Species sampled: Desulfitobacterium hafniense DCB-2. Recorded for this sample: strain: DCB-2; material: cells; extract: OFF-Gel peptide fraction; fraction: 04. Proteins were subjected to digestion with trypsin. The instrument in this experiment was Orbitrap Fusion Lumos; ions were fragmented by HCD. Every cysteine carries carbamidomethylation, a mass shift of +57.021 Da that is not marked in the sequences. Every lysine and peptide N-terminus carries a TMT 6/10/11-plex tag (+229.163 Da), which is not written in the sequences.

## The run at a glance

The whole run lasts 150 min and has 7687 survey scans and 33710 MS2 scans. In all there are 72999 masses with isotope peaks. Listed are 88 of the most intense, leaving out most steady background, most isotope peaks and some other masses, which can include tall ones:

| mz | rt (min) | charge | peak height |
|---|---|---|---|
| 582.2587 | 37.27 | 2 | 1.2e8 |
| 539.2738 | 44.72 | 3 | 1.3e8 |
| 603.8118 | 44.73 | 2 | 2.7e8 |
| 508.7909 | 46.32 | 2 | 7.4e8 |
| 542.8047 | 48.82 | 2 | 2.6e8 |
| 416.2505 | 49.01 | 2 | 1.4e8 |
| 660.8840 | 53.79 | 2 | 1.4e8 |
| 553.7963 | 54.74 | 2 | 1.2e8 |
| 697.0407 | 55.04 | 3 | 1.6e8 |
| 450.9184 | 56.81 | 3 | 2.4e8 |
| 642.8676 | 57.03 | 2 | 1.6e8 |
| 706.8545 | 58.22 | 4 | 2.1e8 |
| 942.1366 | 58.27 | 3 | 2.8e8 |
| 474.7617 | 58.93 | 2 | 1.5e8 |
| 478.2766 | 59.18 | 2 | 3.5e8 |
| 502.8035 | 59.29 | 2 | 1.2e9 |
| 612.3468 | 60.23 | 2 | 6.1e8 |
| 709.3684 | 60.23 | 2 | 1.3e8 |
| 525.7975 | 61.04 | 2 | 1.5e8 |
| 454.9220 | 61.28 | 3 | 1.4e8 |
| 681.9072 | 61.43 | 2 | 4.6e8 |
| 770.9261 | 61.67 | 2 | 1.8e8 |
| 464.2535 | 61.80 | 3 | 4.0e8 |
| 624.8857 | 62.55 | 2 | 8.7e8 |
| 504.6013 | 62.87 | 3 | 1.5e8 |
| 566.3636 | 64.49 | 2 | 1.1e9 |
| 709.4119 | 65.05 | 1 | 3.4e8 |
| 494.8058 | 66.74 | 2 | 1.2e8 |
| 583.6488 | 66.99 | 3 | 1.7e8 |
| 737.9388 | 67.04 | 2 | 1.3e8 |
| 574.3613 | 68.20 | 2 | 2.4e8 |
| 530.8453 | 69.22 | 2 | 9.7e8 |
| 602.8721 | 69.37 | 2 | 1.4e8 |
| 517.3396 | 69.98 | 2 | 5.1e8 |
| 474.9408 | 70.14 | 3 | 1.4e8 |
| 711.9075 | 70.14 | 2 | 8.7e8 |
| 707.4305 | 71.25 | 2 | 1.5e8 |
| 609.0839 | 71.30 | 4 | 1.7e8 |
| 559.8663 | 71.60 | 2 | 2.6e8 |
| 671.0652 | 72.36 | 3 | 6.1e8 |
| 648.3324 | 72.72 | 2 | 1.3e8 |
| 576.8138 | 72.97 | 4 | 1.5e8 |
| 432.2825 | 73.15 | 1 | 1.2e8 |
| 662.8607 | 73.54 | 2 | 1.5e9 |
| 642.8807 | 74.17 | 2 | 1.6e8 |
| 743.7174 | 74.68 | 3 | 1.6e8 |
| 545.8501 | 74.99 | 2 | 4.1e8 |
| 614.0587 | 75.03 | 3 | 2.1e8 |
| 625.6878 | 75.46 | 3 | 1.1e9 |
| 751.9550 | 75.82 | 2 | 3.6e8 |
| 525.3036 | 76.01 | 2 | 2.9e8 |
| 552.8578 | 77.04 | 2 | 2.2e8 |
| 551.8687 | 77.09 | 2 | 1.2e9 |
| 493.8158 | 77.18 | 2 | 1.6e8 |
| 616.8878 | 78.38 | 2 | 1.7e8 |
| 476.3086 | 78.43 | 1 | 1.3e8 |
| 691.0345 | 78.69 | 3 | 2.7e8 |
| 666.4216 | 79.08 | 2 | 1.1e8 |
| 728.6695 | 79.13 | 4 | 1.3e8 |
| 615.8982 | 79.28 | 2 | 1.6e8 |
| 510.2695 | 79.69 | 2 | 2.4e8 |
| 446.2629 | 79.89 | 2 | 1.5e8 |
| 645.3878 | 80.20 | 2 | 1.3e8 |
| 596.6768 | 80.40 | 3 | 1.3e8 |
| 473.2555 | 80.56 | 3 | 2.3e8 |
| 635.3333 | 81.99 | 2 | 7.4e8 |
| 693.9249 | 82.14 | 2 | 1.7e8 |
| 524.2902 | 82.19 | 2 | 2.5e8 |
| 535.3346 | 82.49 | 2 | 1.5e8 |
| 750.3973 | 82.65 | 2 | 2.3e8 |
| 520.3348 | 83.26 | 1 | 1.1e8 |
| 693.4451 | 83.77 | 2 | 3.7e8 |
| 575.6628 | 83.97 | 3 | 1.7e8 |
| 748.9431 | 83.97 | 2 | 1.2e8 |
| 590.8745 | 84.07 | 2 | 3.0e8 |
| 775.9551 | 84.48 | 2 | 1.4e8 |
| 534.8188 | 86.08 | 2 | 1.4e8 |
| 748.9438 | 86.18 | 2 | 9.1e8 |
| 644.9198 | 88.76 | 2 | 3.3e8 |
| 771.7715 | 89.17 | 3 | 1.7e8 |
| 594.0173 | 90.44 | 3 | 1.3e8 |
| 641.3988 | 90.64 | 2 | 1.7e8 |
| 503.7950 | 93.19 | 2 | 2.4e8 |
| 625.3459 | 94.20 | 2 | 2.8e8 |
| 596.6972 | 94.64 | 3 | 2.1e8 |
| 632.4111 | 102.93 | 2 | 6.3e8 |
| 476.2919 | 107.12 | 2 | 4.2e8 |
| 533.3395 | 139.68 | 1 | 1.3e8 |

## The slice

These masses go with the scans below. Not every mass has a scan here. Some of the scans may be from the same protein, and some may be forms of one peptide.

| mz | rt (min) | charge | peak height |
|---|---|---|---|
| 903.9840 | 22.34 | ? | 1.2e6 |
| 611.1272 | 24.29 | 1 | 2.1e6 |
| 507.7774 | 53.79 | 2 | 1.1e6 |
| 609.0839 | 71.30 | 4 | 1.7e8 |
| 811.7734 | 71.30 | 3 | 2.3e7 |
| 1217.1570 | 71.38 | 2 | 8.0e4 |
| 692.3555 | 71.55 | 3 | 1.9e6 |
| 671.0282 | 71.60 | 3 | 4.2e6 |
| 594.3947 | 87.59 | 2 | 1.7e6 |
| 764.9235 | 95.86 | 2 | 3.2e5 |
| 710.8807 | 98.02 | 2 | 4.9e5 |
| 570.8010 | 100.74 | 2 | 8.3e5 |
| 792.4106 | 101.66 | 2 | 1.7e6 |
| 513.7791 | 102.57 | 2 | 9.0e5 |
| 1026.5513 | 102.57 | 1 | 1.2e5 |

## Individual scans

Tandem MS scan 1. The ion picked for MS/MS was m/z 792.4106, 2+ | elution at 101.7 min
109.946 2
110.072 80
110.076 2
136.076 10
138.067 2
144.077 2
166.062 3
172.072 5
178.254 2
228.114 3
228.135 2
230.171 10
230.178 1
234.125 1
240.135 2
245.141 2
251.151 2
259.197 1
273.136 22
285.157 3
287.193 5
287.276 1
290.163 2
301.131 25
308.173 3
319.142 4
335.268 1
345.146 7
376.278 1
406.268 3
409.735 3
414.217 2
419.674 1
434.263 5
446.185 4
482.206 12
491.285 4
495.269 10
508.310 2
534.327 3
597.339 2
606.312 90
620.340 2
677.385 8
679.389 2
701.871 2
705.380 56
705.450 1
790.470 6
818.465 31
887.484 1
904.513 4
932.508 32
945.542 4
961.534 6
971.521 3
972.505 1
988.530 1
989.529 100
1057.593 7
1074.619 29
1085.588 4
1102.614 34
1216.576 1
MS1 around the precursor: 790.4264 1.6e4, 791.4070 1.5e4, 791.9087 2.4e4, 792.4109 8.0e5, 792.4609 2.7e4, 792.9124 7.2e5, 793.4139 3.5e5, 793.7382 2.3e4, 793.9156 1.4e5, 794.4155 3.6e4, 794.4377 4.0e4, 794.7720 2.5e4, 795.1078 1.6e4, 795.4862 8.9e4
Top candidate: GFGDVINGIHYY
How sure: 99%
From: Superfamily I DNA/RNA helicase (Dhaf_0634, B8FV53)
Labelled peaks: 110.07 H immonium | 136.08 Y immonium | 144.08 int(NG-28) | 172.07 int(NG) | 228.14 int(IN) | 230.17 tag ion | 251.15 int(IH) | 259.20 a1 | 273.14 int(HY-28) | 285.16 int(ING) | 287.19 b1 | 301.13 int(HY) | 308.17 int(GIH) | 345.15 y2 | 406.27 a2 | 414.22 int(IHY) | 434.26 b2 | 482.21 y3 | 491.29 b3 | 606.31 b4 | 620.34 b10^2 | 677.39 a5 | 701.87 b11^2 | 705.38 b5 | 790.47 a6 | 818.47 b6 | 904.51 a7 | 932.51 b7 | 961.53 a8 | 971.52 b8-18 | 972.51 b8-17 | 989.53 b8 | 1074.62 a9 | 1085.59 b9-17 | 1102.61 b9

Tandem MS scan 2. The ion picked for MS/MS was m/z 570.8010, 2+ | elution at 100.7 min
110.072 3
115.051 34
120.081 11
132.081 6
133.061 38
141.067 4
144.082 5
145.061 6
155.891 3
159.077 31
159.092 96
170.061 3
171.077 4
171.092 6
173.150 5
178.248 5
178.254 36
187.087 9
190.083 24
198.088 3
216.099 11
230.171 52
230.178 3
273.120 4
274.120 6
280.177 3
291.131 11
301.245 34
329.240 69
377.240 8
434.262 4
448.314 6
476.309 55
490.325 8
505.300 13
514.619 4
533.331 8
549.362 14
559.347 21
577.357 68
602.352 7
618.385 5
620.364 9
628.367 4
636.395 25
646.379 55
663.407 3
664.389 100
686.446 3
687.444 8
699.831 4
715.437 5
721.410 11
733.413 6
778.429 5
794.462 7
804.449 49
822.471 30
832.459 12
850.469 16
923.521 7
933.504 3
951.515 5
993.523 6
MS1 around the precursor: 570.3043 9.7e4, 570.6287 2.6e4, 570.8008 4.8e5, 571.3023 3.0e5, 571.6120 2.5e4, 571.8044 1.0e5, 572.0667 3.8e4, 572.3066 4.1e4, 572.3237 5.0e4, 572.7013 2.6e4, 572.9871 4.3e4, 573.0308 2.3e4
Top candidate: VFTSWTGGG
How sure: 99%
From: Protease 1 (P15636, Achromobacter lyticus), a common contaminant
Labelled peaks: 115.05 y2-18 | 120.08 F immonium | 133.06 y2 | 141.07 int(TG-18) | 159.08 int(TG) | 159.09 W immonium | 190.08 y3 | 198.09 int(TGG-18) | 216.10 int(TGG) | 230.17 tag ion | 273.12 y4-18 | 274.12 int(SW) | 291.13 y4 | 301.25 a1 | 329.24 b1 | 448.31 a2 | 476.31 b2 | 549.36 a3 | 559.35 b3-18 | 577.36 b3 | 636.40 a4 | 646.38 b4-18 | 664.39 b4 | 822.47 a5 | 832.46 b5-18 | 850.47 b5 | 923.52 a6 | 933.50 b6-18 | 951.52 b6

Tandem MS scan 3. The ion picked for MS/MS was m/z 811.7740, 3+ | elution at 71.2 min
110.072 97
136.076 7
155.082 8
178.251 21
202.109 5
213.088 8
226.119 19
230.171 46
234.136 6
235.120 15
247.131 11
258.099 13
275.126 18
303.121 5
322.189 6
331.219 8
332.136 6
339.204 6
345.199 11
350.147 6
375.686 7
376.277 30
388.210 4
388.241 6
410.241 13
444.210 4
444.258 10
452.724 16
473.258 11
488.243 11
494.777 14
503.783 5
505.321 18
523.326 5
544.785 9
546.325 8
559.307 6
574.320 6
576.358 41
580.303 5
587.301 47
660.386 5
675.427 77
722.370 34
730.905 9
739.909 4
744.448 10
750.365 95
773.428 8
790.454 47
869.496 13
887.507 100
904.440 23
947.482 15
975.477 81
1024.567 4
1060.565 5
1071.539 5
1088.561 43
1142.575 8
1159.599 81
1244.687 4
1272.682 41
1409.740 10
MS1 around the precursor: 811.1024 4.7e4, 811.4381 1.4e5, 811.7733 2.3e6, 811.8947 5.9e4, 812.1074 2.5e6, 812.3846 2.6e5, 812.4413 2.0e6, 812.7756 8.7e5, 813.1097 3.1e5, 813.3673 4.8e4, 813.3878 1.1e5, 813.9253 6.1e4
Top candidate: DQNYPGAIAIHHPN[Deamidated]VAEK
How sure: 99%
From: Protease 1 (P15636, Achromobacter lyticus), a common contaminant
Labelled peaks: 110.07 H immonium | 136.08 Y immonium | 155.08 int(PG) | 213.09 int(PN[Deamidated]) | 226.12 int(PGA) | 230.17 tag ion | 235.12 int(HP) | 247.13 int(HH-28) | 275.13 int(HH) | 322.19 int(AIH) | 339.20 int(PGAI) | 345.20 b1 | 350.15 int(HPN[Deamidated]) | 376.28 y1 | 388.21 int(IHH) | 410.24 int(PGAIA) | 444.26 y6^2 | 473.26 b2 | 503.78 y7-18^2 | 505.32 y2 | 523.33 int(PGAIAI) | 559.31 a3 | 576.36 y3 | 587.30 b3 | 675.43 y4 | 722.37 a4 | 750.37 b4 | 773.43 y5-17 | 790.45 y5 | 869.50 y6-18 | 887.51 y6 | 904.44 b6 | 947.48 a7 | 975.48 b7 | 1024.57 y7 | 1060.57 a8 | 1071.54 b8-17 | 1088.56 b8 | 1142.58 b9-17 | 1159.60 b9 | 1244.69 a10 | 1272.68 b10 | 1409.74 b11

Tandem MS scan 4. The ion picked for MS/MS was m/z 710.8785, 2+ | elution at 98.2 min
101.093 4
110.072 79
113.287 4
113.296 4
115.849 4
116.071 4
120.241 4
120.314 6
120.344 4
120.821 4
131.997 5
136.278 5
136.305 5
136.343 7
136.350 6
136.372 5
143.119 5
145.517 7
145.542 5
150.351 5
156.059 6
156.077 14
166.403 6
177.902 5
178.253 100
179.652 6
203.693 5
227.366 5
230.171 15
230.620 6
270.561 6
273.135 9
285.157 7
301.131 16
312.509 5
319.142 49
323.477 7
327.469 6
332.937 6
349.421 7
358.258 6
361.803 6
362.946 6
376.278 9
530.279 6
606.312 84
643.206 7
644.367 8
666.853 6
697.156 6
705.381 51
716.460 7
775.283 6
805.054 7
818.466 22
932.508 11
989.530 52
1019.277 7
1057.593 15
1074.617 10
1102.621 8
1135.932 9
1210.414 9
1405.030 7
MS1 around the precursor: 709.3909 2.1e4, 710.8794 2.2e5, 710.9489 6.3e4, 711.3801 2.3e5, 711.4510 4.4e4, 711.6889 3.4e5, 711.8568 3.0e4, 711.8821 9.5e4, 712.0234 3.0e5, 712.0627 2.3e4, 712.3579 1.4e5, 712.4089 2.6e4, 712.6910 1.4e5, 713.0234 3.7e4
Relative to scan 1, this peptide measures about 163.06 Da lighter. Shared peaks include scan 1's b4, b5, b6, b7, b8 and b9. Moved by the same mass: scan 1's y3 to 319.14 (y2 here).
Top candidate: GFGDVINGIHY
How sure: 99%
From: Superfamily I DNA/RNA helicase (Dhaf_0634, B8FV53)
Labelled peaks: 110.07 H immonium | 230.17 tag ion | 285.16 int(ING) | 301.13 y2-18 | 319.14 y2 | 606.31 b4 | 705.38 b5 | 818.47 b6 | 932.51 b7 | 989.53 b8 | 1074.62 a9 | 1102.62 b9

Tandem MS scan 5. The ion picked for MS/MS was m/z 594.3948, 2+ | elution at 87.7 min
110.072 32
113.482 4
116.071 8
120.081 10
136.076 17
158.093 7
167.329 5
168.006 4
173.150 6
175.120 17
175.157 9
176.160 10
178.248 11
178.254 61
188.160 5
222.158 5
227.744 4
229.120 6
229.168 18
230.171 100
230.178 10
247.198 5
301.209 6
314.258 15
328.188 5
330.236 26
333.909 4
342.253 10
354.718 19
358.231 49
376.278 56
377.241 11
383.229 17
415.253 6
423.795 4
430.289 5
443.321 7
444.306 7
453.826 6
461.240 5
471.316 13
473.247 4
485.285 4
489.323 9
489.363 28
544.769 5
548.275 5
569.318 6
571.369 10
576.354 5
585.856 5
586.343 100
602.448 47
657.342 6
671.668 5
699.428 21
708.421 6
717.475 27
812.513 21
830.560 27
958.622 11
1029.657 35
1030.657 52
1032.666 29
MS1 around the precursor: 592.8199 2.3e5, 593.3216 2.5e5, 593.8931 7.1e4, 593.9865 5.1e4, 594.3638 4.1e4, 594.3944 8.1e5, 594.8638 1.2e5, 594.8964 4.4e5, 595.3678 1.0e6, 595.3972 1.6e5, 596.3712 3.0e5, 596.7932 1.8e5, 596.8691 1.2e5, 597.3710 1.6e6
Top candidate: AGVEILK
How sure: 45%
Lower-ranked matches: something else (55%)
From: Cobalamin B12-binding domain protein (Dhaf_1827, B8FQI0), if the peptide is right
Labelled peaks: 230.17 tag ion | 301.21 b1 | 330.24 a2 | 358.23 b2 | 376.28 y1 | 489.36 y2 | 586.34 b4 | 602.45 y3 | 699.43 b5 | 812.51 b6 | 830.56 y5

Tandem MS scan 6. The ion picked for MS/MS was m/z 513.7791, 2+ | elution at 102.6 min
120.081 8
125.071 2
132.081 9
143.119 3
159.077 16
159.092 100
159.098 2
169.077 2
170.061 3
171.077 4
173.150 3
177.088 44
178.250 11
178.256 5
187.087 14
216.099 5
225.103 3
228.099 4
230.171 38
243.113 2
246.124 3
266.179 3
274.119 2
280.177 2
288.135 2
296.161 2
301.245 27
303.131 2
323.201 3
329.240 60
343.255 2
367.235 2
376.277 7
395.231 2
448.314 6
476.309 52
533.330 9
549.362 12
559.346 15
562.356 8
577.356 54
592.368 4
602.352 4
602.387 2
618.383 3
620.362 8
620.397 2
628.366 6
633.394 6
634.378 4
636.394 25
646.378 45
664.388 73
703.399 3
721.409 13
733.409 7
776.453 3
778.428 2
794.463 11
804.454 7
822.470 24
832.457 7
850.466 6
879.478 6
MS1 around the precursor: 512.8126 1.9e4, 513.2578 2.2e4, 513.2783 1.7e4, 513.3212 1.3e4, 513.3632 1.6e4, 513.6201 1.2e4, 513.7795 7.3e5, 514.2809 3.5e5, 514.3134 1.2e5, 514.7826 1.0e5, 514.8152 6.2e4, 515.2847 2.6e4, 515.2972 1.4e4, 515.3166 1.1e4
Relative to scan 2, the neutral mass is about 114.04 Da lighter. The peaks in common include that scan's b1, b2, b3, b4 and b5. Shifted by that mass: scan 2's y4 to 177.09 (y2 here).
Top candidate: VFTSWTG
How sure: 90%
From: Protease 1 (P15636, Achromobacter lyticus), a common contaminant
Labelled peaks: 120.08 F immonium | 159.08 y2-18 | 159.09 W immonium | 177.09 y2 | 230.17 tag ion | 246.12 int(SW-28) | 274.12 int(SW) | 288.14 int(WT) | 301.25 a1 | 329.24 b1 | 448.31 a2 | 476.31 b2 | 549.36 a3 | 559.35 b3-18 | 577.36 b3 | 636.39 a4 | 646.38 b4-18 | 664.39 b4 | 822.47 a5 | 832.46 b5-18 | 850.47 b5

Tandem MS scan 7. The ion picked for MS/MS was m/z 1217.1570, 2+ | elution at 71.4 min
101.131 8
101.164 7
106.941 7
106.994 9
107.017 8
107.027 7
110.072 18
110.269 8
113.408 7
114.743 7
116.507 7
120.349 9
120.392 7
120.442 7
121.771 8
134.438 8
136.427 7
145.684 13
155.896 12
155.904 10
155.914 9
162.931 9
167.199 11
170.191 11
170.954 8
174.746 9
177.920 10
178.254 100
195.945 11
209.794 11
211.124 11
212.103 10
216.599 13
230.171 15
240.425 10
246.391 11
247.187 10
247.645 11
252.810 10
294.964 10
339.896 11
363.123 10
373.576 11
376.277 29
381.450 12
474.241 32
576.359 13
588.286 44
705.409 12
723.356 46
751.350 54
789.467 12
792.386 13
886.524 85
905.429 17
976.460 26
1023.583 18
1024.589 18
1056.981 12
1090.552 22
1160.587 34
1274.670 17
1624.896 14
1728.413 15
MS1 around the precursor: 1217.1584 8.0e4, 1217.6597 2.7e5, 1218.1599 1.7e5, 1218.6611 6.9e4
Top candidate: DQ[Deamidated]NYPGAIAIHHPNVAEK
How sure: 95%
From: Protease 1 (P15636, Achromobacter lyticus), a common contaminant
Labelled peaks: 110.07 H immonium | 230.17 tag ion | 376.28 y1 | 474.24 b2 | 576.36 y3 | 588.29 b3 | 723.36 a4 | 751.35 b4 | 789.47 y5 | 886.52 y6 | 905.43 b6 | 976.46 b7 | 1023.58 y7 | 1024.59 y7 M+1 | 1160.59 b9

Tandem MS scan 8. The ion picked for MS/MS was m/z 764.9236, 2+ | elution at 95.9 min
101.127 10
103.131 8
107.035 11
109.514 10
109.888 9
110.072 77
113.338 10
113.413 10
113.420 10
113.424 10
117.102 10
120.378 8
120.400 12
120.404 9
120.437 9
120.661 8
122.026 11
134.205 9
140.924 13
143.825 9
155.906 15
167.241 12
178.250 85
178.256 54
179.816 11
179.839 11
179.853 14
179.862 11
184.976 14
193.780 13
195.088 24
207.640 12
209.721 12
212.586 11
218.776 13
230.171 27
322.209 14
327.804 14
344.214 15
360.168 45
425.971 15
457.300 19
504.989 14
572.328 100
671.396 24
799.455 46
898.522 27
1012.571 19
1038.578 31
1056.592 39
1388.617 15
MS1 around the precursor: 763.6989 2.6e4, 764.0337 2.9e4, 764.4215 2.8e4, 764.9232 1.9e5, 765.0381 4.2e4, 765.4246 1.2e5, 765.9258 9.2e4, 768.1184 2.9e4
Top candidate: NIDVQVGTIHGF
How sure: 99%
From: Superfamily I DNA/RNA helicase (Dhaf_0634, B8FV53)
Labelled peaks: 110.07 H immonium | 195.09 int(HG) | 230.17 tag ion | 344.21 b1 | 360.17 y3 | 457.30 b2 | 572.33 b3 | 671.40 b4 | 799.46 b5 | 898.52 b6 | 1038.58 b8-18 | 1056.59 b8

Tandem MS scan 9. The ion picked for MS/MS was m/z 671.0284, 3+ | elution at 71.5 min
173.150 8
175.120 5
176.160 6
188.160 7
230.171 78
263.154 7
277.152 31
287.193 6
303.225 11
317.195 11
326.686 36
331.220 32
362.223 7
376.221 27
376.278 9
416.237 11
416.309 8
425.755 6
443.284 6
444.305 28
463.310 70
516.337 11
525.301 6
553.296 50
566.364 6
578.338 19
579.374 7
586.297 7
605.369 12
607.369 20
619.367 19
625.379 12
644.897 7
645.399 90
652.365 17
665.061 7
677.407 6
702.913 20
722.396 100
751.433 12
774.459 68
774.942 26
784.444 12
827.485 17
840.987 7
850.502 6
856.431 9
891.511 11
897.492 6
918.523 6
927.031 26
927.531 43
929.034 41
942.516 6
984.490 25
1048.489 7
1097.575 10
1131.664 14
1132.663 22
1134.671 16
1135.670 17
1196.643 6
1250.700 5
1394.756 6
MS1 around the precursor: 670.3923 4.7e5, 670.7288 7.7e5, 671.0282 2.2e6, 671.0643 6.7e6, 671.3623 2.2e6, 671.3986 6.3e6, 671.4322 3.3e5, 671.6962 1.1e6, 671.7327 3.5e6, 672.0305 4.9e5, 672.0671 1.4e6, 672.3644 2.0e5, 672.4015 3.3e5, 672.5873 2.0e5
Top candidate: GEHVVVIGAGNVAM[Oxidation]DAAR
How sure: 99%
From: FAD-dependent pyridine nucleotide-disulphide oxidoreductase (Dhaf_4566, B8FWR9)
Labelled peaks: 175.12 y1 | 230.17 tag ion | 277.15 b3^2 | 287.19 b1 | 317.20 y3 | 326.69 b4^2 | 376.22 b5^2 | 416.24 b2 | 425.76 b6^2 | 525.30 a3 | 553.30 b3 | 586.30 y6-64 | 652.37 b4 | 751.43 b5 | 850.50 b6 | 856.43 y9-64 | 984.49 y11-64 | 1048.49 y11 | 1097.58 y12-64 | 1196.64 y13-64

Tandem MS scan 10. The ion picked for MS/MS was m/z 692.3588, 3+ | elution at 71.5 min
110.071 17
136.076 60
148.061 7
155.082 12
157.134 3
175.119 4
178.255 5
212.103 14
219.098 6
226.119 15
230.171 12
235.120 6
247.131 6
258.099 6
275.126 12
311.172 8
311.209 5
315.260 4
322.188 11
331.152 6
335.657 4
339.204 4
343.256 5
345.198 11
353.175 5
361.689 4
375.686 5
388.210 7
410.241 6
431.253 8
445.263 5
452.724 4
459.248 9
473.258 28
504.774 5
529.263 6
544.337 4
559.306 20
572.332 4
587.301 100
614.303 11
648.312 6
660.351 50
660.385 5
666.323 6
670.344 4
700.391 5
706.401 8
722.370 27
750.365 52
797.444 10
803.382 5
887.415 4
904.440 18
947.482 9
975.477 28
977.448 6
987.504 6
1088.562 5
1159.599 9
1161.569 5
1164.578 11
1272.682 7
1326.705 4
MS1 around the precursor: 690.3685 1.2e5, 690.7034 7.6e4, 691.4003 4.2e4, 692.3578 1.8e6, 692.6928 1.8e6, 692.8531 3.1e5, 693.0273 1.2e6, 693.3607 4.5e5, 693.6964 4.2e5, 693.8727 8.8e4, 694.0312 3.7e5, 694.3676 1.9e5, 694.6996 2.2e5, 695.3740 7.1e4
Relative to scan 3, this peptide measures about 358.25 Da lighter. Recurring here: that scan's b2, b3, b4, b6, b7, b8, b9 and b10. Moved by the same mass: scan 3's y6 to 529.26 (y5 here), y7 to 666.32 (y6 here).
Top candidate: DQNYPGAIAIHHPNVAE
How sure: 99%
From: Protease 1 (P15636, Achromobacter lyticus), a common contaminant
Labelled peaks: 110.07 H immonium | 136.08 Y immonium | 148.06 y1 | 155.08 int(PG) | 212.10 int(PN) | 219.10 y2 | 226.12 int(PGA) | 230.17 tag ion | 235.12 int(HP) | 247.13 int(HH-28) | 275.13 int(HH) | 311.17 int(PNV) | 322.19 int(AIH) | 339.20 int(PGAI) | 345.20 b1 | 388.21 int(IHH) | 410.24 int(PGAIA) | 445.26 a2 | 459.25 int(AIHH) | 473.26 b2 | 529.26 y5 | 559.31 a3 | 587.30 b3 | 648.31 y6-18 | 666.32 y6 | 722.37 a4 | 750.37 b4 | 803.38 y7 | 887.42 b6-17 | 904.44 b6 | 947.48 a7 | 975.48 b7 | 987.50 y9 | 1088.56 b8 | 1159.60 b9 | 1272.68 b10

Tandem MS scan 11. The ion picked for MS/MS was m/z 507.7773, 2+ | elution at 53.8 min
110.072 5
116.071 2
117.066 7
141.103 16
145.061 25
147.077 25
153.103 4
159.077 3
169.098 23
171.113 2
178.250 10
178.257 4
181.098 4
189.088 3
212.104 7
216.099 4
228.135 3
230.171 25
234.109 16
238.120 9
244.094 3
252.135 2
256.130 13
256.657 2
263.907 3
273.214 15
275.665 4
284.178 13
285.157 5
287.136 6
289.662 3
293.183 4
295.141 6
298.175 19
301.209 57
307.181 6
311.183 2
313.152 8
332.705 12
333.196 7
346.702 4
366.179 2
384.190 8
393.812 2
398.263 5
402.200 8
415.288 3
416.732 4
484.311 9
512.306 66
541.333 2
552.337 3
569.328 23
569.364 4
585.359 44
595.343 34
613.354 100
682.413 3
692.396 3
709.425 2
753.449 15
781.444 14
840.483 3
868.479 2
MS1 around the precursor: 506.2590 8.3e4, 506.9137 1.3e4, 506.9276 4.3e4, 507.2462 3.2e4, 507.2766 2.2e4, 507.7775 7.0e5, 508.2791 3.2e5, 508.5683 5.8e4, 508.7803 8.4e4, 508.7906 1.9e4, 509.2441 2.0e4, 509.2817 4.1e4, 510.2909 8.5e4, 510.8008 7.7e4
Top candidate: APNTPASGA
How sure: 99%
From: Protease 1 (P15636, Achromobacter lyticus), a common contaminant
Labelled peaks: 117.07 int(SG-28) | 141.10 int(PA-28) | 145.06 int(SG) | 147.08 y2 | 159.08 int(AS) | 169.10 int(PA) | 212.10 int(PN) | 216.10 y3-18 | 230.17 tag ion | 234.11 y3 | 238.12 int(PAS-18) | 256.13 int(PAS) | 273.21 a1 | 287.14 y4-18 | 295.14 int(PNT-18) | 301.21 b1 | 313.15 int(PNT) | 384.19 y5-18 | 398.26 b2 | 402.20 y5 | 484.31 a3 | 512.31 b3 | 585.36 a4 | 595.34 b4-18 | 613.35 b4 | 692.40 b5-18 | 753.45 a6 | 781.44 b6 | 840.48 a7 | 868.48 b7

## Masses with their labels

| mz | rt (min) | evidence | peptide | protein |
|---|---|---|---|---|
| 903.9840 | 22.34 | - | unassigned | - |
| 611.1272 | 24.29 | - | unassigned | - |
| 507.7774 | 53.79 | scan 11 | APNTPASGA | Protease 1 (P15636) of Achromobacter lyticus, a contaminant |
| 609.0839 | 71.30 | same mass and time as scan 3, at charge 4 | DQNYPGAIAIHHPN[Deamidated]VAEK | Protease 1 (P15636) of Achromobacter lyticus, a contaminant |
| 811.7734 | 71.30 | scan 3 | DQNYPGAIAIHHPN[Deamidated]VAEK | Protease 1 (P15636) of Achromobacter lyticus, a contaminant |
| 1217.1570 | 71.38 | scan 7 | DQ[Deamidated]NYPGAIAIHHPNVAEK | Protease 1 (P15636) of Achromobacter lyticus, a contaminant |
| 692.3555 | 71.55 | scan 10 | DQNYPGAIAIHHPNVAE | Protease 1 (P15636) of Achromobacter lyticus, a contaminant |
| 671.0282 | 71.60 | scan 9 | GEHVVVIGAGNVAM[Oxidation]DAAR | FAD-dependent pyridine nucleotide-disulphide oxidoreductase (B8FWR9) |
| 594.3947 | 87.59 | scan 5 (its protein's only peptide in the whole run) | AGVEILK (only a guess) | Cobalamin B12-binding domain protein (B8FQI0), if the peptide is right (rests on one peptide) |
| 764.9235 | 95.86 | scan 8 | NIDVQVGTIHGF | Superfamily I DNA/RNA helicase (B8FV53) |
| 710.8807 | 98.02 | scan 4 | GFGDVINGIHY | Superfamily I DNA/RNA helicase (B8FV53) |
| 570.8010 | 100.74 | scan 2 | VFTSWTGGG | Protease 1 (P15636) of Achromobacter lyticus, a contaminant |
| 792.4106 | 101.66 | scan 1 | GFGDVINGIHYY | Superfamily I DNA/RNA helicase (B8FV53) |
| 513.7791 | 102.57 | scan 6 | VFTSWTG | Protease 1 (P15636) of Achromobacter lyticus, a contaminant |
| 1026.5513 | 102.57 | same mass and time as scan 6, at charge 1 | VFTSWTG | Protease 1 (P15636) of Achromobacter lyticus, a contaminant |

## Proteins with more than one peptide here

- Scans 1, 4 and 8: 3 peptides of Superfamily I DNA/RNA helicase (Dhaf_0634, B8FV53). These scans cover residues 752-763 and 1443-1454 of its 1584 residues.
- Scans 2, 3, 6, 7, 10 and 11: 5 peptides of Protease 1 (P15636, Achromobacter lyticus), a common contaminant. These scans cover residues 287-295, 343-360 and 435-443 of its 653 residues.